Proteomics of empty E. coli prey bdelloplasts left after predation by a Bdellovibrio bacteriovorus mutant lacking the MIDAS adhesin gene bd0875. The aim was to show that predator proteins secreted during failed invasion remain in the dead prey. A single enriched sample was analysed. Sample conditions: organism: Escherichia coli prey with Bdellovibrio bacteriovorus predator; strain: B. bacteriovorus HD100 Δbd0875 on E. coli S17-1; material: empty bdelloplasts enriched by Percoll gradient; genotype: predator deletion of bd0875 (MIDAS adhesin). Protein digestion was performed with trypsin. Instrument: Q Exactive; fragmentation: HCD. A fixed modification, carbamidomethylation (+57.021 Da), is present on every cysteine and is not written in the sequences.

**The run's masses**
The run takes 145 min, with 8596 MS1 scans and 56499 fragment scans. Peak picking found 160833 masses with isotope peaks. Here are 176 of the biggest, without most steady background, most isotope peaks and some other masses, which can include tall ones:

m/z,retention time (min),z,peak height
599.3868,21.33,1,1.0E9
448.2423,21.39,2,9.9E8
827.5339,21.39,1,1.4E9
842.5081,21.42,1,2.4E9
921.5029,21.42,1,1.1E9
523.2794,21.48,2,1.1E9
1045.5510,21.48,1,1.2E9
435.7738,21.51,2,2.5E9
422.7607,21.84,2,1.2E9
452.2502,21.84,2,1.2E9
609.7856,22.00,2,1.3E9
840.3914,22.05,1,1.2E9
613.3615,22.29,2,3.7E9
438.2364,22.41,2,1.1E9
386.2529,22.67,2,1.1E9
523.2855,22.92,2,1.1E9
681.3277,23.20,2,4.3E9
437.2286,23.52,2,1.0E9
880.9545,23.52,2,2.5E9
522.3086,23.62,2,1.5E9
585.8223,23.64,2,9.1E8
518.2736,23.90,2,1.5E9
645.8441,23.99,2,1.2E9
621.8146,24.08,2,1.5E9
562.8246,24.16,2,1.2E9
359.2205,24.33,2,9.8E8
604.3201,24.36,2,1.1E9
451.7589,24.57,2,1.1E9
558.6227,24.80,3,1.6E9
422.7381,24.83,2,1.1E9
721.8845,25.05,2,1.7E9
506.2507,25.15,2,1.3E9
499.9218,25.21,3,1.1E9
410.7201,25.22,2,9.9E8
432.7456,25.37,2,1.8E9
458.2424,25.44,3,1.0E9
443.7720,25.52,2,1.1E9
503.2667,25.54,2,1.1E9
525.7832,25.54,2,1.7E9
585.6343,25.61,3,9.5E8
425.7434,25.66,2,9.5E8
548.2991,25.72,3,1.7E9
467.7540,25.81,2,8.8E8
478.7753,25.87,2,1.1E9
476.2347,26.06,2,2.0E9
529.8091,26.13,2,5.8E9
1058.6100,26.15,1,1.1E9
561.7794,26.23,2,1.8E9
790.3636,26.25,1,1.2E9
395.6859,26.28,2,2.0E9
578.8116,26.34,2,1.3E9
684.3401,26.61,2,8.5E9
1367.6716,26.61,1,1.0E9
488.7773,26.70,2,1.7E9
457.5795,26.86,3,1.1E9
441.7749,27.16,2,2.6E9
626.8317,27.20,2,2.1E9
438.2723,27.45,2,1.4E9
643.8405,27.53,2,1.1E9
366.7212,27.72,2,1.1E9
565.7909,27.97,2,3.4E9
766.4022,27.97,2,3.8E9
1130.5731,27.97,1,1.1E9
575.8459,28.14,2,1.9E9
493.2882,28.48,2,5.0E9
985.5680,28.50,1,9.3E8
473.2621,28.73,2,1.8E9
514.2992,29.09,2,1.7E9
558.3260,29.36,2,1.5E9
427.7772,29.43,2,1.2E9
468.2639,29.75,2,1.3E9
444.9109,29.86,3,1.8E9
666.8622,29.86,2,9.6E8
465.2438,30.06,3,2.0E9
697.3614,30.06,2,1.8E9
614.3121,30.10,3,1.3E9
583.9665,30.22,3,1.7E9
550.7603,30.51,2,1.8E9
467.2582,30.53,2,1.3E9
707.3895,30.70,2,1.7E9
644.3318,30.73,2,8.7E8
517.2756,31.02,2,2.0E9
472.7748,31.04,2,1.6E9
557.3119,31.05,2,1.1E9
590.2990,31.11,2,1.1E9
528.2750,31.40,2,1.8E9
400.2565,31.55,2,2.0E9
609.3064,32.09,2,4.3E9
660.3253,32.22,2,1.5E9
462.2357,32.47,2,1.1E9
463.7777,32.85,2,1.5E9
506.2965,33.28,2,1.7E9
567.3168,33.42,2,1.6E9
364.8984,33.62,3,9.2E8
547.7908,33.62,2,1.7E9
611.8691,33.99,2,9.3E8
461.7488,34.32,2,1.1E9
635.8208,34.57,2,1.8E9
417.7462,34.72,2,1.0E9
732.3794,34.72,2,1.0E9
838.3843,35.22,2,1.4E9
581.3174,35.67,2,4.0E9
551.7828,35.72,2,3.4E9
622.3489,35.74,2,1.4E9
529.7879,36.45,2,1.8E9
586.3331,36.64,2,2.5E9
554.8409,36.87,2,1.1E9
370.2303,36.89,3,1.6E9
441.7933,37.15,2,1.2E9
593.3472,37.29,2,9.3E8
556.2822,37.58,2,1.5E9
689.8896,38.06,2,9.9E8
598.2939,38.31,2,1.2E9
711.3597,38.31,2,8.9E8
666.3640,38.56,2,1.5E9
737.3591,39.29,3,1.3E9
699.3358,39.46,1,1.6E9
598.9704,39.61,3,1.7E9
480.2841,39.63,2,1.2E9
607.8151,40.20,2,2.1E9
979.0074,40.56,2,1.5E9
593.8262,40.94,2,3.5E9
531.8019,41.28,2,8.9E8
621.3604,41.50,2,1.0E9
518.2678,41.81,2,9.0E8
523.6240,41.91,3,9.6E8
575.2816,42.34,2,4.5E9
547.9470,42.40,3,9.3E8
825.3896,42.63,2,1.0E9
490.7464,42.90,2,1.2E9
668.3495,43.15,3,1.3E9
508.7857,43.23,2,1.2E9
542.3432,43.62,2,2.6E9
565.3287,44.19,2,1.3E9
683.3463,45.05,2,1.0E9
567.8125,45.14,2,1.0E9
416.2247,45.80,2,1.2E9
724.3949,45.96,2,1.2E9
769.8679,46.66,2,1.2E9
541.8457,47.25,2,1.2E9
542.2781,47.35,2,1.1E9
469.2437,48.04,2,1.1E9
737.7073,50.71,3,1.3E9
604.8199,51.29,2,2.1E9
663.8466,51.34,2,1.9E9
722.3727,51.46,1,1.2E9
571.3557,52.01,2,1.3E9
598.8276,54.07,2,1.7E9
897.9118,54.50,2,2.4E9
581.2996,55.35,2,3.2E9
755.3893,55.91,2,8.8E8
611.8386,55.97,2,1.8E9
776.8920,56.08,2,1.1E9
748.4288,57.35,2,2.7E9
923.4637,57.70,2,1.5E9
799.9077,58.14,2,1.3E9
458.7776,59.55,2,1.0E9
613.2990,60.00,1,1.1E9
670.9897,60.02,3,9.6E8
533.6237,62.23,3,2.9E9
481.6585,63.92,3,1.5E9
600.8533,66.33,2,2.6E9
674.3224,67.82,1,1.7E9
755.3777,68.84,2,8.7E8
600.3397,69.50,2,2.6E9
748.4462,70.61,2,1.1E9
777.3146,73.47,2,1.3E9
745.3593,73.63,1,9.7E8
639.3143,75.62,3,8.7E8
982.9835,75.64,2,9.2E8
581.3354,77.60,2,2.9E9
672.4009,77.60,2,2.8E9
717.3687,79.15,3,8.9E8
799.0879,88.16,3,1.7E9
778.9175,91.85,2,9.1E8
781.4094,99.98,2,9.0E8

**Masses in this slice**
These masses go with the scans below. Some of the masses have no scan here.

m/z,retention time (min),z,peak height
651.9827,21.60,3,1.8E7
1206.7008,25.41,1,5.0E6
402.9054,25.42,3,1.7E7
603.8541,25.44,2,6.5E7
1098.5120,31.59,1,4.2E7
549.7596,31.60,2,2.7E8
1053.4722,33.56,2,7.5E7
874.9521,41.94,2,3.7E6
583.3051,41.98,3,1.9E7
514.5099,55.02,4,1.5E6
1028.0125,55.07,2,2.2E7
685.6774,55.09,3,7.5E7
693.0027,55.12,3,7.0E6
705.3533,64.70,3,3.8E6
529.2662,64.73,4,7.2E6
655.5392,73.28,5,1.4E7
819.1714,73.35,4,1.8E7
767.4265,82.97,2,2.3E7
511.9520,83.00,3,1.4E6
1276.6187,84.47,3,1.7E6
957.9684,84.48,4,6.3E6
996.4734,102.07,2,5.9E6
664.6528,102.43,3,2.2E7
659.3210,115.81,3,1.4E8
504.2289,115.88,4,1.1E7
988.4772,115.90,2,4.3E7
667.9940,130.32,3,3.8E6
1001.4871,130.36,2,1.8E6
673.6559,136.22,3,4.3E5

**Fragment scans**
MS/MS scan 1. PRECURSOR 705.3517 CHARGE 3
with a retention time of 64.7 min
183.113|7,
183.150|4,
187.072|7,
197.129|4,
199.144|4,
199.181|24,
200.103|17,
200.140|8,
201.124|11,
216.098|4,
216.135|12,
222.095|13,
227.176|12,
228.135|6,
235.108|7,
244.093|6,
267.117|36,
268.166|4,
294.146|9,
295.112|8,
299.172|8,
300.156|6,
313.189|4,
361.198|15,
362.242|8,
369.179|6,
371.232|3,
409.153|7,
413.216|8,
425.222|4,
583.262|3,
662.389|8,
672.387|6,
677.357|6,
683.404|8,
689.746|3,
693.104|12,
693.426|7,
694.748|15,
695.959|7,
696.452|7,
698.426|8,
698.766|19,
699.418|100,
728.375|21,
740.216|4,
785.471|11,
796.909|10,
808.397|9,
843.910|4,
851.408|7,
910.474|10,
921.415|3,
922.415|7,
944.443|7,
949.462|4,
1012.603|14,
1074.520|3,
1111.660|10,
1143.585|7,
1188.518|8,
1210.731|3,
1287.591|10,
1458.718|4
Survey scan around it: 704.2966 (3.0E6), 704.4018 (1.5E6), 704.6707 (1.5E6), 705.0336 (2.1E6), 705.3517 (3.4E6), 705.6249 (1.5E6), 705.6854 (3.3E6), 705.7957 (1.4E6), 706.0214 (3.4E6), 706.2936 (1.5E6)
Proposed peptides:
1. MYNIADRLETVMWESKK (0.90)
Peak annotations: a2 at 267.117, b2 at 295.112, y3 at 362.242, b3 at 409.153, y5 at 677.357, y13²⁺ at 796.909, y6 at 808.397, y15²⁺ at 910.474

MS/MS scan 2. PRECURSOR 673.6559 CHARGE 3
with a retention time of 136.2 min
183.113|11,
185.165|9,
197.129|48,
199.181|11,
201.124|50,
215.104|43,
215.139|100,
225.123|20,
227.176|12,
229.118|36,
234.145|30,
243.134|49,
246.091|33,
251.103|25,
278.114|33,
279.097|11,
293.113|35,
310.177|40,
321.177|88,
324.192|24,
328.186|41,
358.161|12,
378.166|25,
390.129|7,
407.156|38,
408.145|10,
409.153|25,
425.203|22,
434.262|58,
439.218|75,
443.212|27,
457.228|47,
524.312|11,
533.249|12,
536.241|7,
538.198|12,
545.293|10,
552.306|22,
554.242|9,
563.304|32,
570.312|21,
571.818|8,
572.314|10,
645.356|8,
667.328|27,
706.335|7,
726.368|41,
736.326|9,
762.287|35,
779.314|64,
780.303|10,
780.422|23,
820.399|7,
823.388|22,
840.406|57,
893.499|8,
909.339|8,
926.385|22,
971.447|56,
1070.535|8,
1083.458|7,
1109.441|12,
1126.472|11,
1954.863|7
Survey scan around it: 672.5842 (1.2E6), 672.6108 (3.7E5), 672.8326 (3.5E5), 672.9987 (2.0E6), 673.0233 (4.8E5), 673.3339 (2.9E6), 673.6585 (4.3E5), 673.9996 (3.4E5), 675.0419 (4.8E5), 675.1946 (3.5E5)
Proposed peptides:
1. (+43.01)-RGFEMDFAELLLEDYK (0.70)
Peak annotations: y2 at 310.177, y3 at 425.203, b4 at 533.249, y4-H2O at 536.241, y4 at 554.242, y5 at 667.328, b6-NH3 at 762.287, b6 at 779.314, y6 at 780.422, y7 at 893.499, b7 at 926.385, b9-NH3 at 1109.441, b9 at 1126.472

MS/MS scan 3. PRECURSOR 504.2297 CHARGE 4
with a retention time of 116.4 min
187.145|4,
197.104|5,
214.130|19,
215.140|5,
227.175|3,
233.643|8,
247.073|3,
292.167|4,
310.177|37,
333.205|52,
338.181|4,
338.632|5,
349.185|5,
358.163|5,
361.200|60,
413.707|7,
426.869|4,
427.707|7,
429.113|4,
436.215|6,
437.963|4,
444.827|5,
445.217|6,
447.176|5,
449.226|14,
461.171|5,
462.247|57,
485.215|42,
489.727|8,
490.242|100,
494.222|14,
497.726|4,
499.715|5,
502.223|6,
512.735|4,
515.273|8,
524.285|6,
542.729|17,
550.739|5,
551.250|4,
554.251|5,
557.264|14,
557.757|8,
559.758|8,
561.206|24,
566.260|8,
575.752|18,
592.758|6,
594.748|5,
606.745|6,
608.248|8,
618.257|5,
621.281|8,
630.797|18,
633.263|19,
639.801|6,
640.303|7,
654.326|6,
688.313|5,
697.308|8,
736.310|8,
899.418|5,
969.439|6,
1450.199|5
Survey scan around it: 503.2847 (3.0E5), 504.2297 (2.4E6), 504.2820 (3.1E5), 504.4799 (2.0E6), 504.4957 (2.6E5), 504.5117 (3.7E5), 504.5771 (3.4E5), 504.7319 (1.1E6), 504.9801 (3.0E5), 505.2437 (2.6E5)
Proposed peptides:
1. RGFEMDFAELLLEDYK + a calcium ion in place of two protons (+37.947 Da) (site open) (0.90)
Peak annotations: b2-NH3 at 197.104, b2 at 214.130, int. LL at 227.175, int. MD at 247.073, y2-H2O at 292.167, y2 at 310.177, a3 at 333.205, int. LED at 358.163, b3 at 361.200, a4 at 462.247, b4 at 490.242, y4 at 554.251, y9-H2O²⁺ at 557.264, y9-NH3²⁺ at 557.757, b9²⁺ at 561.206, b5 at 621.281, y10-H2O²⁺ at 630.797, y10²⁺ at 639.801, y10²⁺+i at 640.303, y11-H2O²⁺ at 688.313, y11²⁺ at 697.308, b6 at 736.310

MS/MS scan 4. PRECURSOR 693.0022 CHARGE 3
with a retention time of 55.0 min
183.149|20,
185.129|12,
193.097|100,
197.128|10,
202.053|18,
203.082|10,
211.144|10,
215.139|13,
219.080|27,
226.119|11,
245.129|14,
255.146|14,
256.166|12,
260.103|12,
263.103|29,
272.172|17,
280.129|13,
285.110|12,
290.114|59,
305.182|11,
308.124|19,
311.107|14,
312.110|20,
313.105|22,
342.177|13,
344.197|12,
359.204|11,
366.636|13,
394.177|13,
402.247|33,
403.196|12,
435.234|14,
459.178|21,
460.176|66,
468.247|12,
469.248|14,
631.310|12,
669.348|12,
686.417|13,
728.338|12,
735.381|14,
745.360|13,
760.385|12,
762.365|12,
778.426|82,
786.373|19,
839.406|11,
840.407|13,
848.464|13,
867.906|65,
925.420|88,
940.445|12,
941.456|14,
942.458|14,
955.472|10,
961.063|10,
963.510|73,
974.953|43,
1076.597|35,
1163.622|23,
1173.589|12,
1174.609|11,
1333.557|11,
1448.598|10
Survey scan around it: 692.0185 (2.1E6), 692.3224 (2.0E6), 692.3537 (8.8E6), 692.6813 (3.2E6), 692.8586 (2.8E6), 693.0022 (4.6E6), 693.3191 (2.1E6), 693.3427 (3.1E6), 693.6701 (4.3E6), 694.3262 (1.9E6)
Proposed peptides:
1. KVDYSTFLQEVNNDQVR plus a sodium ion in place of a proton (+21.982 Da), site not determined (0.35)
Peak annotations: b2-NH3 at 211.144, y3 at 402.247, y5 at 631.310, y6-NH3 at 728.338, y6 at 745.360, y13²⁺ at 786.373, y14²⁺ at 867.906, y15²⁺ at 925.420, y16²⁺ at 974.953

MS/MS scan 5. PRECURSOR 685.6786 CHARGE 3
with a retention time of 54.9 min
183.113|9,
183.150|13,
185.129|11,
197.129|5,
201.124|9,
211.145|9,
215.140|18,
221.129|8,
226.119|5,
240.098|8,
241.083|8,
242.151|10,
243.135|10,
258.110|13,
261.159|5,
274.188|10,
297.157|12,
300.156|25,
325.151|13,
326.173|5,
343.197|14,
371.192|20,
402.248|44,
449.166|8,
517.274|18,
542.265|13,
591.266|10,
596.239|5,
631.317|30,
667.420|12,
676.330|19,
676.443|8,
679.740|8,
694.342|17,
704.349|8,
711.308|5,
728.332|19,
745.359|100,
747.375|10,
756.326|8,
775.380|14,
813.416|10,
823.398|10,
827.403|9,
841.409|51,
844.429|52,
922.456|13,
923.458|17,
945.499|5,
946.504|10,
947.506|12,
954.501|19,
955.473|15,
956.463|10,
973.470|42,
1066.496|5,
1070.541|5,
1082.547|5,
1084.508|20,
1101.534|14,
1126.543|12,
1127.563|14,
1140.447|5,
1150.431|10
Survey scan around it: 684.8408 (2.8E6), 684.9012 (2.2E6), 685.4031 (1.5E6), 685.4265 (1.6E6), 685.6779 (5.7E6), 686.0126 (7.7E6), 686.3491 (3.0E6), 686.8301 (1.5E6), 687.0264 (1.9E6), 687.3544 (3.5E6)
Proposed peptides:
1. KVDYSTFLQEVNNDQVR (0.99)
Peak annotations: b2-NH3 at 211.145, int. QE-H2O at 240.098, int. LQ at 242.151, int. QE at 258.110, int. FL at 261.159, y2 at 274.188, b3-NH3 at 326.173, b3 at 343.197, int. LQE at 371.192, y3 at 402.248, y4 at 517.274, y9-H2O²⁺ at 542.265, y5 at 631.317, b6-H2O at 676.330, b6 at 694.342, b12-NH3²⁺ at 704.349, y6-NH3 at 728.332, y6 at 745.359, y13²⁺ at 775.380, a7 at 813.416, b7-H2O at 823.398, b7 at 841.409, y7 at 844.429, b8 at 954.501, y8 at 973.470, b9 at 1082.547, y9-NH3 at 1084.508, y9 at 1101.534

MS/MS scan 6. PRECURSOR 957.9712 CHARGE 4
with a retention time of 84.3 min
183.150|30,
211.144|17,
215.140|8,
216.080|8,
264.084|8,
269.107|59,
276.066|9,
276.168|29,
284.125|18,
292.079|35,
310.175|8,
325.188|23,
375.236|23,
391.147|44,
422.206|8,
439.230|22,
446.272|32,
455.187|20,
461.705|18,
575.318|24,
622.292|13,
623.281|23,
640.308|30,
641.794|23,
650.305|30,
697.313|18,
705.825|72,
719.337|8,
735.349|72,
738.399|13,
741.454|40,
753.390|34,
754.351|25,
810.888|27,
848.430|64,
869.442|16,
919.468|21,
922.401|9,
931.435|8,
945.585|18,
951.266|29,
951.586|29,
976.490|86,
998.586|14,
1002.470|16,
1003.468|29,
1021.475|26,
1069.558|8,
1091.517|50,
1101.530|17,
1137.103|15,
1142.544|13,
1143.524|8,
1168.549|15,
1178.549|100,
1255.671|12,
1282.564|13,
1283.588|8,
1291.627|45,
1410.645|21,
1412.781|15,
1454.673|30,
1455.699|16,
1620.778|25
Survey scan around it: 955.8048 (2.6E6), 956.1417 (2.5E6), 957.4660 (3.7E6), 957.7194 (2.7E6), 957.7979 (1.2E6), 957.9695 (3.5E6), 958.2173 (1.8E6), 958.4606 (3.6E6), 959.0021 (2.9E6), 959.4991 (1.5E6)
Proposed peptides:
1. MHWQTHTVFNQPIPLNNSNLYLSDGALCEAVTR selected as M+2 (0.90)
Peak annotations: int. PI-CO at 183.150, int. PI at 211.144, b2 at 269.107, y2 at 276.168, int. PLN at 325.188, y3 at 375.236, int. THTV at 439.230, y4 at 446.272, b3 at 455.187, b7²⁺ at 461.705, y5 at 575.318, int. PLNNSN at 640.308, b10²⁺ at 641.794, b11-NH3²⁺ at 697.313, b11²⁺ at 705.825, y13-NH3²⁺ at 719.337, y6 at 735.349, b12²⁺ at 754.351, b13²⁺ at 810.888, y7 at 848.430, y8 at 919.468, b7 at 922.401, y9 at 976.490, b8-H2O at 1003.468, b8 at 1021.475, y10 at 1091.517, b9 at 1168.549, y11 at 1178.549, y12 at 1291.627, b11 at 1410.645, b13 at 1620.778

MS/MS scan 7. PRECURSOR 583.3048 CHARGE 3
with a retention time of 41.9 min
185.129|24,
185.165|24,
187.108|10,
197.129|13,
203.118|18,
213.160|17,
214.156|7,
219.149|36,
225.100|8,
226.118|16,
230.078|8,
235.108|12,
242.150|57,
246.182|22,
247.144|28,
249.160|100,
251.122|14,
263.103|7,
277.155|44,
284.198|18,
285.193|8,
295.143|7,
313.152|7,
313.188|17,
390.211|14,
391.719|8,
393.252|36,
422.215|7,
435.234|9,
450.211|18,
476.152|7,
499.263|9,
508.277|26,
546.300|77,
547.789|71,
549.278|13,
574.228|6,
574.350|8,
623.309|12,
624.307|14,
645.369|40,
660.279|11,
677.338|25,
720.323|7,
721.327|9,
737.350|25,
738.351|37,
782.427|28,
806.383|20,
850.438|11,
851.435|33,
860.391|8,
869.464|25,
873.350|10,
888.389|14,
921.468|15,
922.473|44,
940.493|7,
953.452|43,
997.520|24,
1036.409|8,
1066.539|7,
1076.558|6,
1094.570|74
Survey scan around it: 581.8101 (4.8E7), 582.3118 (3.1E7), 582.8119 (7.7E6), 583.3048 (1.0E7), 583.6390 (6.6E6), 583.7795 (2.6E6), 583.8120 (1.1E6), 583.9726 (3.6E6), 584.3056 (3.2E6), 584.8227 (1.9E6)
Proposed peptides:
1. YLVFMPGASHVGVSQR (0.99)
Peak annotations: int. LV-CO at 185.165, int. VS at 187.108, int. LV at 213.160, int. VF-CO at 219.149, int. SH at 225.100, int. PGA at 226.118, int. VF at 247.144, a2 at 249.160, b2 at 277.155, int. PGAS at 313.152, y3 at 390.211, y7²⁺ at 391.719, y8²⁺ at 435.234, int. PGASH at 450.211, y10²⁺ at 499.263, y5 at 546.300, y11²⁺ at 547.789, int. PGASHV at 549.278, y6 at 645.369, y7 at 782.427, y8 at 869.464, y9 at 940.493, y10 at 997.520, y11-H2O at 1076.558, y11 at 1094.570

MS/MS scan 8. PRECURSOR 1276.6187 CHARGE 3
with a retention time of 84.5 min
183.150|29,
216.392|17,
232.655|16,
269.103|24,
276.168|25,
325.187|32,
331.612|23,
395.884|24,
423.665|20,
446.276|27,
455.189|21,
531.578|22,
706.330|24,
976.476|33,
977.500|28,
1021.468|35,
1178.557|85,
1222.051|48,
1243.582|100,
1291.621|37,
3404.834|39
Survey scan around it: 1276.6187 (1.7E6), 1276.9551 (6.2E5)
Proposed peptides:
1. MHWQTHTVFNQPIPLNNSNLYLSDGALCEAVTR selected as M+1 (0.30)
2. MHWQTHTVFNQPIPLNNSN(+0.98)LYLSDGALCEAVTR (0.20)
3. MHWQTHTVFN(+0.98)QPIPLNNSNLYLSDGALCEAVTR (0.15)
4. MHWQTHTVFNQPIPLN(+0.98)NSNLYLSDGALCEAVTR (0.10)
Peak annotations (top candidate): b2 at 269.103, y2 at 276.168, int. PLN at 325.187, y4 at 446.276, b3 at 455.189, y9 at 976.476, b8 at 1021.468, y11 at 1178.557, y12 at 1291.621

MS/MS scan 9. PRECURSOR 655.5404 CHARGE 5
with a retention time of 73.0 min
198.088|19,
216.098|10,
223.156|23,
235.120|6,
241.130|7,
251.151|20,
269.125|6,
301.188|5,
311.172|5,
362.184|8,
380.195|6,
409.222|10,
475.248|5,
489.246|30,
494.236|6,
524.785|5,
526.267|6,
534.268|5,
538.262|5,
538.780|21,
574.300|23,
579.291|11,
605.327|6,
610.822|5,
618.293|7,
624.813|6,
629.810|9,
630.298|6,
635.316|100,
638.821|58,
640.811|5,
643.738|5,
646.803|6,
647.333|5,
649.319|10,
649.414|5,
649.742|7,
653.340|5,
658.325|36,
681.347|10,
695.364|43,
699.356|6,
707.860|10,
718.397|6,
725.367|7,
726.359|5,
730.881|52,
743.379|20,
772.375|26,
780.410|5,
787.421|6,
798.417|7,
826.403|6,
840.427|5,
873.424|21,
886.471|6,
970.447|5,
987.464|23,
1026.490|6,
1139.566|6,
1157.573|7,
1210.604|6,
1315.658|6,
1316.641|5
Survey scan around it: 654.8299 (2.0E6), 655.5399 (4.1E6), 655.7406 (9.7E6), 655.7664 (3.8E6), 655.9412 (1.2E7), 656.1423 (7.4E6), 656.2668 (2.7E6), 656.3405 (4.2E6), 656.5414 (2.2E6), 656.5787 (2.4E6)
Proposed peptides:
1. HIEYSLPHVAELALGGTAVGTGLNTHPEYAR (0.99)
Peak annotations: int. NT-H2O at 198.088, int. NT at 216.098, a2 at 223.156, int. PH at 235.120, b2 at 251.151, b3-H2O at 362.184, b3 at 380.195, y3 at 409.222, b8²⁺ at 489.246, y8²⁺ at 494.236, int. PHVAE at 534.268, y4 at 538.262, b9²⁺ at 538.780, b10²⁺ at 574.300, y10²⁺ at 579.291, y5-NH3 at 618.293, y11²⁺ at 629.810, y5 at 635.316, b11²⁺ at 638.821, y12-H2O²⁺ at 649.319, y12²⁺ at 658.325, b12²⁺ at 695.364, y13²⁺ at 707.860, b13²⁺ at 730.881, b6 at 743.379, y6 at 772.375, b14²⁺ at 787.421, b7 at 840.427, y7 at 873.424, y8-NH3 at 970.447, y8 at 987.464, y10-H2O at 1139.566, y10 at 1157.573

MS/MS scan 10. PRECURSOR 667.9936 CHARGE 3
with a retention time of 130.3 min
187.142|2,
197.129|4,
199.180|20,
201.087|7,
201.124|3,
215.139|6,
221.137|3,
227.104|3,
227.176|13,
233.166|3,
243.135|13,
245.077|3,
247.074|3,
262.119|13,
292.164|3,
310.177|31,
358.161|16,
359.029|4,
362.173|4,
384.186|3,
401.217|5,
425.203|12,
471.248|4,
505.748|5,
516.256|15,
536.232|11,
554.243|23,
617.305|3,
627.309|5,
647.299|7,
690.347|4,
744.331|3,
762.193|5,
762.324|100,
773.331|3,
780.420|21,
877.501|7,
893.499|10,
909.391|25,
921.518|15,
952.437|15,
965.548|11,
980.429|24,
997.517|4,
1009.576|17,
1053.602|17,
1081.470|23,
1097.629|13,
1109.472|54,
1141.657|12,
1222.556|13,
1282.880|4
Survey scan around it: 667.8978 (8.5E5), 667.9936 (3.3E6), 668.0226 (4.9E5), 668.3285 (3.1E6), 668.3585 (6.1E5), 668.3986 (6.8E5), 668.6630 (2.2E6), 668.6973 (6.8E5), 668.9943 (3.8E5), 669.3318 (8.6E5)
Proposed peptides:
1. (+26.02)-RGFEMDFAELLLEDYK (0.85)
Peak annotations: int. LL-CO at 199.180, int. AE at 201.087, int. EL-CO at 215.139, int. LL at 227.176, int. EL at 243.135, int. ED at 245.077, int. MD at 247.074, y2-H2O at 292.164, y2 at 310.177, int. LED at 358.161, y3 at 425.203, int. LLED at 471.248, b4 at 516.256, y4-H2O at 536.232, y4 at 554.243, b5 at 647.299, b6 at 762.324, y6 at 780.420, y7 at 893.499, b7 at 909.391, a8 at 952.437, b8 at 980.429, a9 at 1081.470, b9 at 1109.472, b10 at 1222.556

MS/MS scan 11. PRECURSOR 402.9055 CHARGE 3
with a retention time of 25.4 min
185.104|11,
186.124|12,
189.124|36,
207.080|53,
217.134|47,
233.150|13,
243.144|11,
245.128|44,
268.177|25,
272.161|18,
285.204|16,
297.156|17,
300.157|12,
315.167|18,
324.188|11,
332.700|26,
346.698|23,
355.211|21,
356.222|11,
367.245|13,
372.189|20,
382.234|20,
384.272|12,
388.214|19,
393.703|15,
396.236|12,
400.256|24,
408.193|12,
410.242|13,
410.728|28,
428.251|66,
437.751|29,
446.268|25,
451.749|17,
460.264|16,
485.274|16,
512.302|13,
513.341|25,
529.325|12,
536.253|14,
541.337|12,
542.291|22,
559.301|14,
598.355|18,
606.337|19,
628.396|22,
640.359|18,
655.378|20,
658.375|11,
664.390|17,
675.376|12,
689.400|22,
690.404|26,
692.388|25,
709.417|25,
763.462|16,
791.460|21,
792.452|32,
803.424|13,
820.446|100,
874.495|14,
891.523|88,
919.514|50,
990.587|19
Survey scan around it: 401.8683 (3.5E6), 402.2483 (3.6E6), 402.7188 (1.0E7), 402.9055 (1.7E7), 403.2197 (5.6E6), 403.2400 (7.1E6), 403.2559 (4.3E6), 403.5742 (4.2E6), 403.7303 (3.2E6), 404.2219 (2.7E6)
Proposed peptides:
1. KRPFYQVVVA (0.99)
Peak annotations: y2 at 189.124, b2-NH3 at 268.177, b2 at 285.204, b5²⁺ at 346.698, int. PFY at 408.193, b6²⁺ at 410.728, b7-NH3²⁺ at 451.749, b7²⁺ at 460.264, b4-NH3 at 512.302, b4 at 529.325, int. PFYQ at 536.253, a5 at 664.390, b5 at 692.388, a6 at 792.452, b6-NH3 at 803.424, b6 at 820.446, a7 at 891.523, b7 at 919.514

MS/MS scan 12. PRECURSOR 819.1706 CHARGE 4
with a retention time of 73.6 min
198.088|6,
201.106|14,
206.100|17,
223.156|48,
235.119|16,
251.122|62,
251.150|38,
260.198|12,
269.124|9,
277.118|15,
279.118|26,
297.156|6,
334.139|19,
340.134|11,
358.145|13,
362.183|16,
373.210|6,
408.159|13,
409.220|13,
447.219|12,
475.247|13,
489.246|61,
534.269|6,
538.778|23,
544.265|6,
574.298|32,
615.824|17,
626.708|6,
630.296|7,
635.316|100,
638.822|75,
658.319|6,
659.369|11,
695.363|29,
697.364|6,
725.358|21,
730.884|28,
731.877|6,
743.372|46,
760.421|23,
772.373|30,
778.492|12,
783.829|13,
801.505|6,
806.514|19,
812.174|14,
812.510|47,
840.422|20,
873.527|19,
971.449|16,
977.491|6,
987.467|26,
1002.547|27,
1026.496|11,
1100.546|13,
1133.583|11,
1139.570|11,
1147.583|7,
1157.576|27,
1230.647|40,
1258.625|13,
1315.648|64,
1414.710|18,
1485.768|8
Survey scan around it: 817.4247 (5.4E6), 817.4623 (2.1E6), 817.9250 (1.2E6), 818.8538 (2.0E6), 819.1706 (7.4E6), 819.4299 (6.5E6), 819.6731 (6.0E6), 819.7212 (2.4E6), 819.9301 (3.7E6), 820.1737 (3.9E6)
Same neutral mass as scan 9, at another charge. Recurring here: scan 9's b12²⁺, b13²⁺, y3, y5, y6, y8, y10 and y12²⁺.
Proposed peptides:
1. HIEYSLPHVAELALGGTAVGTGLNTHPEYAR (0.99)
Peak annotations: a2 at 223.156, int. PH at 235.119, b2 at 251.150, b3-H2O at 362.183, y3 at 409.220, b8²⁺ at 489.246, int. PHVAE at 534.269, b9²⁺ at 538.778, b10²⁺ at 574.298, b5 at 630.296, y5 at 635.316, b11²⁺ at 638.822, y12²⁺ at 658.319, b12²⁺ at 695.363, b6-H2O at 725.358, b13²⁺ at 730.884, b6 at 743.372, y6 at 772.373, b7 at 840.422, b8 at 977.491, y8 at 987.467, y9 at 1100.546, y10-H2O at 1139.570, b10 at 1147.583, y10 at 1157.576, y11 at 1258.625, y12 at 1315.648, y13 at 1414.710, y14 at 1485.768

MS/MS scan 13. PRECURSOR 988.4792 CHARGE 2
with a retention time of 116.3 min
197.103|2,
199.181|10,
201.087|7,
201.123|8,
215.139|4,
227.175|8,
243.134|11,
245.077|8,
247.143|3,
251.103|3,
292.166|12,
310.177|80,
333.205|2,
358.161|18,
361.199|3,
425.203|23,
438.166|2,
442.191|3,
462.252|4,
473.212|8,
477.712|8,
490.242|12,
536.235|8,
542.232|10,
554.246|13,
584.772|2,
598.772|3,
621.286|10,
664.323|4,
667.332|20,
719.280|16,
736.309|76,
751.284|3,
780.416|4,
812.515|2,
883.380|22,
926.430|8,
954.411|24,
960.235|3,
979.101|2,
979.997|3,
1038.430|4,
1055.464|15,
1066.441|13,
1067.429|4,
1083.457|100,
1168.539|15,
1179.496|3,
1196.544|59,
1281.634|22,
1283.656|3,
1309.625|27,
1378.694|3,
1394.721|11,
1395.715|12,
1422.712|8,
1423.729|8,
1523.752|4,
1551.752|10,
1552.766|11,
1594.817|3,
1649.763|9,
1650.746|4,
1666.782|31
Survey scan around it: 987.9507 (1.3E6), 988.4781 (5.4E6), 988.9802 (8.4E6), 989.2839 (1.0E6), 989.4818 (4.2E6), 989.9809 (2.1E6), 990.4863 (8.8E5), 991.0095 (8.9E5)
Relative to scan 10, the neutral mass is about 26.02 Da lighter. The peaks in common include scan 10's y2, y3, y4 and y6. Moved by the same mass: scan 10's b4 to 490.242, b5 to 621.286, b6 to 736.309, b7 to 883.380, b8 to 954.411.
Proposed peptides:
1. RGFEMDFAELLLEDYK (0.99)
Peak annotations: b2-NH3 at 197.103, int. LL-CO at 199.181, int. AE at 201.087, int. EL-CO at 215.139, int. LL at 227.175, int. EL at 243.134, int. ED at 245.077, y2-H2O at 292.166, y2 at 310.177, a3 at 333.205, int. LED at 358.161, b3 at 361.199, y3 at 425.203, b4-NH3 at 473.212, b8²⁺ at 477.712, b4 at 490.242, y4-H2O at 536.235, b9²⁺ at 542.232, y4 at 554.246, b10²⁺ at 598.772, b5 at 621.286, y5 at 667.332, b6-NH3 at 719.280, b6 at 736.309, y6 at 780.416, b7 at 883.380, b8 at 954.411, a9 at 1055.464, b9-NH3 at 1066.441, b9 at 1083.457, b10 at 1196.544, a11 at 1281.634, b11 at 1309.625, a12 at 1394.721, a12+i at 1395.715, b12 at 1422.712, a13 at 1523.752, b13 at 1551.752, b13+i at 1552.766, b14-NH3 at 1649.763, b14 at 1666.782

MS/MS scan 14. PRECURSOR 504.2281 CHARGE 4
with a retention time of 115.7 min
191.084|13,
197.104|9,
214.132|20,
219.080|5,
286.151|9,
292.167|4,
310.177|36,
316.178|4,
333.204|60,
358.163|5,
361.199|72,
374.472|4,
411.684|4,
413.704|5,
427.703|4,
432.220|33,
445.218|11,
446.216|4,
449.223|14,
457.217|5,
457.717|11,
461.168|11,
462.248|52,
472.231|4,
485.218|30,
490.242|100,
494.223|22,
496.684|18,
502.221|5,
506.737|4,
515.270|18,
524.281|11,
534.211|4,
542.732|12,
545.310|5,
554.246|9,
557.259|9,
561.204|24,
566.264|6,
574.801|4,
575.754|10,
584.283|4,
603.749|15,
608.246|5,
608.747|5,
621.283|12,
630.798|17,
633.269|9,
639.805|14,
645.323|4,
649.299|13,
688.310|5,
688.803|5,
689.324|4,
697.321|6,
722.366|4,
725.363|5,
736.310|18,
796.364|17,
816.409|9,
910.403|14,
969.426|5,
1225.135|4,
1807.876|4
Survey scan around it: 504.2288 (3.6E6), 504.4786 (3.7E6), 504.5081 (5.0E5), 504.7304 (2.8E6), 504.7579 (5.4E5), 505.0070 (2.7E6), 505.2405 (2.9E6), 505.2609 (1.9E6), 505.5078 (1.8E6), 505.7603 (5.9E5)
The same precursor as scan 3. Shared peaks include scan 3's b4, b5, b6, b9²⁺, y2, y4, y10²⁺ and y11²⁺.
Proposed peptides:
1. RGFEMDFAELLLEDYK plus a calcium ion in place of two protons (+37.947 Da), site not determined (0.90)
Peak annotations: b2-NH3 at 197.104, b2 at 214.132, y2-H2O at 292.167, y2 at 310.177, a3 at 333.204, int. LED at 358.163, b3 at 361.199, a4 at 462.248, b4-H2O at 472.231, b4 at 490.242, y4 at 554.246, y9-H2O²⁺ at 557.259, b9²⁺ at 561.204, y9²⁺ at 566.264, b10-H2O²⁺ at 608.747, b5 at 621.283, y10-H2O²⁺ at 630.798, y10²⁺ at 639.805, y11-H2O²⁺ at 688.310, y11-NH3²⁺ at 688.803, y11²⁺ at 697.321, b6 at 736.310

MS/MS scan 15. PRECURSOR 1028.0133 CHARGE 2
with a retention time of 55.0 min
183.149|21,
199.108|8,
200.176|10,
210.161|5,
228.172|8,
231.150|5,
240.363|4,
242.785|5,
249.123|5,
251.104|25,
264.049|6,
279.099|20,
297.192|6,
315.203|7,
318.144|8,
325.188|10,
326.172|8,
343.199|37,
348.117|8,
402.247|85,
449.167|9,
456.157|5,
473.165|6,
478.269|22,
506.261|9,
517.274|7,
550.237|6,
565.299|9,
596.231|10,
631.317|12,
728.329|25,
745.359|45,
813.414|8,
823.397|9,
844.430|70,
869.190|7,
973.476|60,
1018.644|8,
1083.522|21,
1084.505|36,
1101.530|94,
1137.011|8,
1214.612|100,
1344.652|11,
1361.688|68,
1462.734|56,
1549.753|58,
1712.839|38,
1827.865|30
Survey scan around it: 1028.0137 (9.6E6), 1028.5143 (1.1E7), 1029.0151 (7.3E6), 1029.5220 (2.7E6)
The same neutral mass as scan 5, in a different charge state and at about the same time. Shared peaks include scan 5's b3, y3, y4, y5, y6, y7, y8 and y9.
Proposed peptides:
1. KVDYSTFLQEVNNDQVR (0.99)
Peak annotations: a2 at 200.176, b2-H2O at 210.161, b2 at 228.172, int. TF at 249.123, int. YS at 251.104, int. DY at 279.099, a3 at 315.203, b3-H2O at 325.188, b3-NH3 at 326.172, b3 at 343.199, y3 at 402.247, a4 at 478.269, b4 at 506.261, y4 at 517.274, y5 at 631.317, y6-NH3 at 728.329, y6 at 745.359, b7-H2O at 823.397, y7 at 844.430, y8 at 973.476, y9-H2O at 1083.522, y9-NH3 at 1084.505, y9 at 1101.530, y10 at 1214.612, y11-NH3 at 1344.652, y11 at 1361.688, y12 at 1462.734, y13 at 1549.753, y14 at 1712.839, y15 at 1827.865

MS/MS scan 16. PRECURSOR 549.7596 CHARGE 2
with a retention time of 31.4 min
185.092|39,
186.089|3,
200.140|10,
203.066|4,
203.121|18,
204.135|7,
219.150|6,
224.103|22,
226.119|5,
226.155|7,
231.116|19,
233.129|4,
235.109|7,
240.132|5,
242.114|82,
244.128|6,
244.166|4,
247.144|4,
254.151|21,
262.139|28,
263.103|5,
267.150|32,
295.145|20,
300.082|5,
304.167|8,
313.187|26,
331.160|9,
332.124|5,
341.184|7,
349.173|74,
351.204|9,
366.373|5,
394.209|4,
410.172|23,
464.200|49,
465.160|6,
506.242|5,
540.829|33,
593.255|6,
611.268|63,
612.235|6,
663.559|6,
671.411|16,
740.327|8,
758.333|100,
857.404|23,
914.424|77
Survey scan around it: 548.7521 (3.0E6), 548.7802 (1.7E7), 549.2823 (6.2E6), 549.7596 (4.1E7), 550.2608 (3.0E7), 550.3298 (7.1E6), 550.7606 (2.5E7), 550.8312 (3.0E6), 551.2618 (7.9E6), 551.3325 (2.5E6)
Proposed peptides:
1. SPGVFFDSDK (0.99)
Peak annotations: b2 at 185.092, int. DS at 203.066, int. VF-CO at 219.150, b3-H2O at 224.103, int. FD-CO at 235.109, b3 at 242.114, y2-H2O at 244.128, int. VF at 247.144, int. PGV at 254.151, y2 at 262.139, int. FD at 263.103, int. FF-CO at 267.150, int. FF at 295.145, int. GVF at 304.167, a4 at 313.187, y3-H2O at 331.160, b4 at 341.184, y3 at 349.173, int. FFD at 410.172, y4 at 464.200, int. FDSD at 465.160, y9²⁺ at 506.242, y5-H2O at 593.255, y5 at 611.268, y6-H2O at 740.327, y6 at 758.333, y7 at 857.404, y8 at 914.424

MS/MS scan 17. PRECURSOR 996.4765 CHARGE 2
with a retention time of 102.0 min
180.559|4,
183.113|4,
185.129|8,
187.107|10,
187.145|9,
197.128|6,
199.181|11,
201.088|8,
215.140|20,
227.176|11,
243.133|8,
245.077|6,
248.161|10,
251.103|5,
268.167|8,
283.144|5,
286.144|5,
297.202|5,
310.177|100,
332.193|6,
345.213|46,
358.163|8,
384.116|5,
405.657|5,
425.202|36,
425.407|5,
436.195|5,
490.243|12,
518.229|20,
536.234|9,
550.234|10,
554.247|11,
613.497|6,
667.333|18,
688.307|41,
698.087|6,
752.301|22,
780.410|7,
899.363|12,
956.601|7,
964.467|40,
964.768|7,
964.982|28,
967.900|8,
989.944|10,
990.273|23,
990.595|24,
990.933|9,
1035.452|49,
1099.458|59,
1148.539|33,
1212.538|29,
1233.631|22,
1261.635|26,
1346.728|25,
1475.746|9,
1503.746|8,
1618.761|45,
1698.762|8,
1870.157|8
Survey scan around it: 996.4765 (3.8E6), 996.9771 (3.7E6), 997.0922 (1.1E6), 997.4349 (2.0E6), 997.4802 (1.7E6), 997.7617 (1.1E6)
Against scan 13, this peptide measures about 15.99 Da heavier. Shared peaks include that scan's b4, y2, y3, y4, y5 and y6. Shifted by that mass, divided by the ion's charge: scan 13's b6 to 752.301, b7 to 899.363, b9 to 1099.458, b9²⁺ to 550.234, b10 to 1212.538.
Proposed peptides:
1. RGFEM(+15.99)DFAELLLEDYK (0.99)
Peak annotations: y2 at 310.177, int. LED at 358.163, y3 at 425.202, b4 at 490.243, y4-H2O at 536.234, b9²⁺ at 550.234, y4 at 554.247, y5 at 667.333, b6-CH4SO at 688.307, b6 at 752.301, y6 at 780.410, b7 at 899.363, b9-CH4SO at 1035.452, b9 at 1099.458, b10-CH4SO at 1148.539, b10 at 1212.538, b13-CH4SO at 1503.746

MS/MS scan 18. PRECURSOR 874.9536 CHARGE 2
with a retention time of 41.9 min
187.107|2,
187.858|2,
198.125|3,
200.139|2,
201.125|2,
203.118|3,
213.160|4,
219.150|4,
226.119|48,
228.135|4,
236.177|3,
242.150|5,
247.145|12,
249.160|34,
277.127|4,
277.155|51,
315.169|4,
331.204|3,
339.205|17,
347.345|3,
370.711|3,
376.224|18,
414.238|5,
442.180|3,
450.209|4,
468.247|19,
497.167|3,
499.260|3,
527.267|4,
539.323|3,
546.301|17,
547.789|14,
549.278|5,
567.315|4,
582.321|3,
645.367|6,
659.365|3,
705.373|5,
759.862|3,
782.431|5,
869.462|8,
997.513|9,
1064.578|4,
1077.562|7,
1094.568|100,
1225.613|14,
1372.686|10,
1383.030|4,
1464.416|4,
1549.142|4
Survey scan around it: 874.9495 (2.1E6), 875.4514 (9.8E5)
Proposed peptides:
1. YLVFMPGASHVGVSQR selected as M+1 (0.99)
Peak annotations: int. VS at 187.107, int. LV at 213.160, int. VF-CO at 219.150, int. PGA at 226.119, int. VF at 247.145, a2 at 249.160, b2 at 277.155, int. VSQ at 315.169, b3 at 376.224, int. PGASH at 450.209, y10²⁺ at 499.260, y5 at 546.301, y11²⁺ at 547.789, int. PGASHV at 549.278, y6 at 645.367, y7 at 782.431, y8 at 869.462, y10 at 997.513, y11 at 1094.568, y12 at 1225.613, y13 at 1372.686

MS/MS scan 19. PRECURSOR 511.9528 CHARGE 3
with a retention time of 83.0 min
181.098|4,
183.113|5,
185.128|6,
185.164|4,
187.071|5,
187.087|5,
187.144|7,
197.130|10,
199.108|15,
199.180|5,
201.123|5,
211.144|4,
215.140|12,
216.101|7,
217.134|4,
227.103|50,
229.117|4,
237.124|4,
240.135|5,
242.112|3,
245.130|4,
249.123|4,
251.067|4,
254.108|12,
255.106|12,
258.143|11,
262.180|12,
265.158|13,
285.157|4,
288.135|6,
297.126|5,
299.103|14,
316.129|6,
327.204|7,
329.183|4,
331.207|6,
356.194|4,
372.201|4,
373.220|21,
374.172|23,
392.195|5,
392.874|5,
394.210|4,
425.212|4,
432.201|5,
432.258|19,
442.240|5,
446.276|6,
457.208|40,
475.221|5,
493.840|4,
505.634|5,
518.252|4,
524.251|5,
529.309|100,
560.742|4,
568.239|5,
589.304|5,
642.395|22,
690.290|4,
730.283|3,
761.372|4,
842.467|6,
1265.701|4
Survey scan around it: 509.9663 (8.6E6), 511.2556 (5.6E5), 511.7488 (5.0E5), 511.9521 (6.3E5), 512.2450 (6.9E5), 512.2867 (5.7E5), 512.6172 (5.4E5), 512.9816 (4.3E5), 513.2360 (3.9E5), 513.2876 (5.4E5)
Proposed peptides:
1. LASGLYTWLPTGVR (0.90)
Peak annotations: b2 at 185.128, int. SGL-H2O at 240.135, int. SGL at 258.143, y5²⁺ at 265.158, b4 at 329.183, y3 at 331.207, y4 at 432.258, y5 at 529.309, y6 at 642.395

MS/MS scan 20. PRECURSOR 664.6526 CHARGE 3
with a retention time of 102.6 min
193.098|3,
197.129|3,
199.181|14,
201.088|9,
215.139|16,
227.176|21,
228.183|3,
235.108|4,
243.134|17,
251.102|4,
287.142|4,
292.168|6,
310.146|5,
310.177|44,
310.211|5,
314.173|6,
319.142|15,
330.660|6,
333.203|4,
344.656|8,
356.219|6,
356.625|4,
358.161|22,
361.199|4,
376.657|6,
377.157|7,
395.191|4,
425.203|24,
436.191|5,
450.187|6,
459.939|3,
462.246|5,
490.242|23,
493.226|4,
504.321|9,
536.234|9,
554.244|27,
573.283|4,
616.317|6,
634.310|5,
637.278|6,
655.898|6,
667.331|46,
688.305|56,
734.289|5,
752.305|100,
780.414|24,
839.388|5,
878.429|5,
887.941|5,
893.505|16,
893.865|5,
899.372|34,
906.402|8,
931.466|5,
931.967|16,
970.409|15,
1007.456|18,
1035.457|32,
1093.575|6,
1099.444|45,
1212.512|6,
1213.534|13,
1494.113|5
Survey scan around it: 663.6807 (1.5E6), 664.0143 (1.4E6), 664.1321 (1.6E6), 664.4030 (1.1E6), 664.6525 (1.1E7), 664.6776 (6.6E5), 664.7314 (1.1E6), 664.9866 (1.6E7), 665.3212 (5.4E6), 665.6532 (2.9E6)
The same neutral mass as scan 17, in a different charge state. Shared peaks include scan 17's b6, b7, b9, y2, y3, y4, y5 and y6.
Proposed peptides:
1. RGFEM(+15.99)DFAELLLEDYK (0.99)
Peak annotations: int. LL-CO at 199.181, int. AE at 201.088, int. EL-CO at 215.139, int. LL at 227.176, int. EL at 243.134, y2-H2O at 292.168, y2 at 310.177, int. AEL at 314.173, b5²⁺ at 319.142, a3 at 333.203, int. ELL at 356.219, int. LED at 358.161, b3 at 361.199, b6²⁺ at 376.657, y3 at 425.203, b7²⁺ at 450.187, a4 at 462.246, b4 at 490.242, y4-H2O at 536.234, y4 at 554.244, b5 at 637.278, y5 at 667.331, b6-CH4SO at 688.305, b6-H2O at 734.289, b6 at 752.305, y6 at 780.414, y7 at 893.505, b7 at 899.372, b8 at 970.409, b9-CH4SO at 1035.457, y9 at 1093.575, b9 at 1099.444

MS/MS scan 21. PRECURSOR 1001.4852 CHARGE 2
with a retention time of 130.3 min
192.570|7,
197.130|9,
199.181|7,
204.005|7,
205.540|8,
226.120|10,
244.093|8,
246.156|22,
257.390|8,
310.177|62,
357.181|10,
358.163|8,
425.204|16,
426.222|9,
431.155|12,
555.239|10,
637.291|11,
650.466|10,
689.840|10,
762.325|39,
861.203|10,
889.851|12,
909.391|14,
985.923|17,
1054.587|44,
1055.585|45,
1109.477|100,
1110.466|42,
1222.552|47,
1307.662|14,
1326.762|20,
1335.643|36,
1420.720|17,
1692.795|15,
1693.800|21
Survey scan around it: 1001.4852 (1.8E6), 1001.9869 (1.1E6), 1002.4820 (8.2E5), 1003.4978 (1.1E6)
Proposed peptides:
1. (+26.02)-RGFEMDFAELLLEDYK (0.25)
Peak annotations: y2 at 310.177, int. LED at 358.163, y3 at 425.204, b9²⁺ at 555.239, b6 at 762.325, b7 at 909.391, b9 at 1109.477, b10 at 1222.552, b11 at 1335.643, b14 at 1692.795, b14+i at 1693.800

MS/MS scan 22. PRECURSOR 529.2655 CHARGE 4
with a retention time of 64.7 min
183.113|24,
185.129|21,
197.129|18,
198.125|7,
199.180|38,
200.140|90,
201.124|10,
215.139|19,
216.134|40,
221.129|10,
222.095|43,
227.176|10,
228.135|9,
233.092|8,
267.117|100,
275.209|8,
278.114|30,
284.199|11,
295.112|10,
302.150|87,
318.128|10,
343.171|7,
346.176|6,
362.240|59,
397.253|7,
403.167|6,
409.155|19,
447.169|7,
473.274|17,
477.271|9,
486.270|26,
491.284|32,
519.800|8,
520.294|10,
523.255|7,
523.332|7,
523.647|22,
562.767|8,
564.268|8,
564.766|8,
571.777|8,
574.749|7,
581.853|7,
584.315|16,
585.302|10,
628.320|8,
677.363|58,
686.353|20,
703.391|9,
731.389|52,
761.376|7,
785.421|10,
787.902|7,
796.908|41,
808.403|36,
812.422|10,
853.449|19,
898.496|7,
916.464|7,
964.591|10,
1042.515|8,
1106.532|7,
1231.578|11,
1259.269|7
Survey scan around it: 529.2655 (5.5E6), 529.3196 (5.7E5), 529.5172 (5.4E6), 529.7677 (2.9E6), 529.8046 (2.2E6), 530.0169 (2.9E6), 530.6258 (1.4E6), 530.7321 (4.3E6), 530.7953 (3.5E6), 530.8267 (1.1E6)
Same neutral mass as scan 1, at another charge and at about the same time. The peaks in common include scan 1's b2, b3, y3, y5, y6 and y13²⁺.
Proposed peptides:
1. MYNIADRLETVMWESKK (0.99)
Peak annotations: a2 at 267.117, y2 at 275.209, b2 at 295.112, int. ADR at 343.171, y3 at 362.240, b3 at 409.155, int. MWE at 447.169, y4-H2O at 473.274, y4 at 491.284, y5 at 677.363, y13-H2O²⁺ at 787.902, y13²⁺ at 796.908, y6 at 808.403, y14²⁺ at 853.449, b9 at 1106.532

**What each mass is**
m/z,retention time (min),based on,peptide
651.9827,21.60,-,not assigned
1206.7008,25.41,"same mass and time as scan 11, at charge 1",KRPFYQVVVA
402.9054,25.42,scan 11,KRPFYQVVVA
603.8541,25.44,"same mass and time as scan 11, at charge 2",KRPFYQVVVA
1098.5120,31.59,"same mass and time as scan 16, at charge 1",SPGVFFDSDK
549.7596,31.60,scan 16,SPGVFFDSDK
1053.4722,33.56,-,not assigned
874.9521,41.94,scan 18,YLVFMPGASHVGVSQR selected as M+1
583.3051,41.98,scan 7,YLVFMPGASHVGVSQR
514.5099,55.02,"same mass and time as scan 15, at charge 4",KVDYSTFLQEVNNDQVR
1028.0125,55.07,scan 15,KVDYSTFLQEVNNDQVR
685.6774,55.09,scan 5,KVDYSTFLQEVNNDQVR
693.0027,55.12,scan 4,KVDYSTFLQEVNNDQVR with a sodium ion in place of a proton (+21.982 Da); the site is not settled (only a guess)
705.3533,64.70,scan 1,MYNIADRLETVMWESKK
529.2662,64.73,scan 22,MYNIADRLETVMWESKK
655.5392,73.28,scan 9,HIEYSLPHVAELALGGTAVGTGLNTHPEYAR
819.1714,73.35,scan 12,HIEYSLPHVAELALGGTAVGTGLNTHPEYAR
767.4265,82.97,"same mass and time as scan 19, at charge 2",LASGLYTWLPTGVR
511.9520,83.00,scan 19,LASGLYTWLPTGVR
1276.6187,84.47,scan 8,MHWQTHTVFNQPIPLNNSNLYLSDGALCEAVTR selected as M+1 (only a guess)
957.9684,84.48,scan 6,MHWQTHTVFNQPIPLNNSNLYLSDGALCEAVTR selected as M+2
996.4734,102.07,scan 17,RGFEM(+15.99)DFAELLLEDYK
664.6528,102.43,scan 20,RGFEM(+15.99)DFAELLLEDYK
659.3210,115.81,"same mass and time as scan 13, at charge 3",RGFEMDFAELLLEDYK
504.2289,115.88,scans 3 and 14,"RGFEMDFAELLLEDYK plus a calcium ion in place of two protons (+37.947 Da), site not determined"
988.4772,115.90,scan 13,RGFEMDFAELLLEDYK
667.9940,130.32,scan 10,(+26.02)-RGFEMDFAELLLEDYK
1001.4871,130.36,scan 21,(+26.02)-RGFEMDFAELLLEDYK (only a guess)
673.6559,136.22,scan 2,(+43.01)-RGFEMDFAELLLEDYK (uncertain)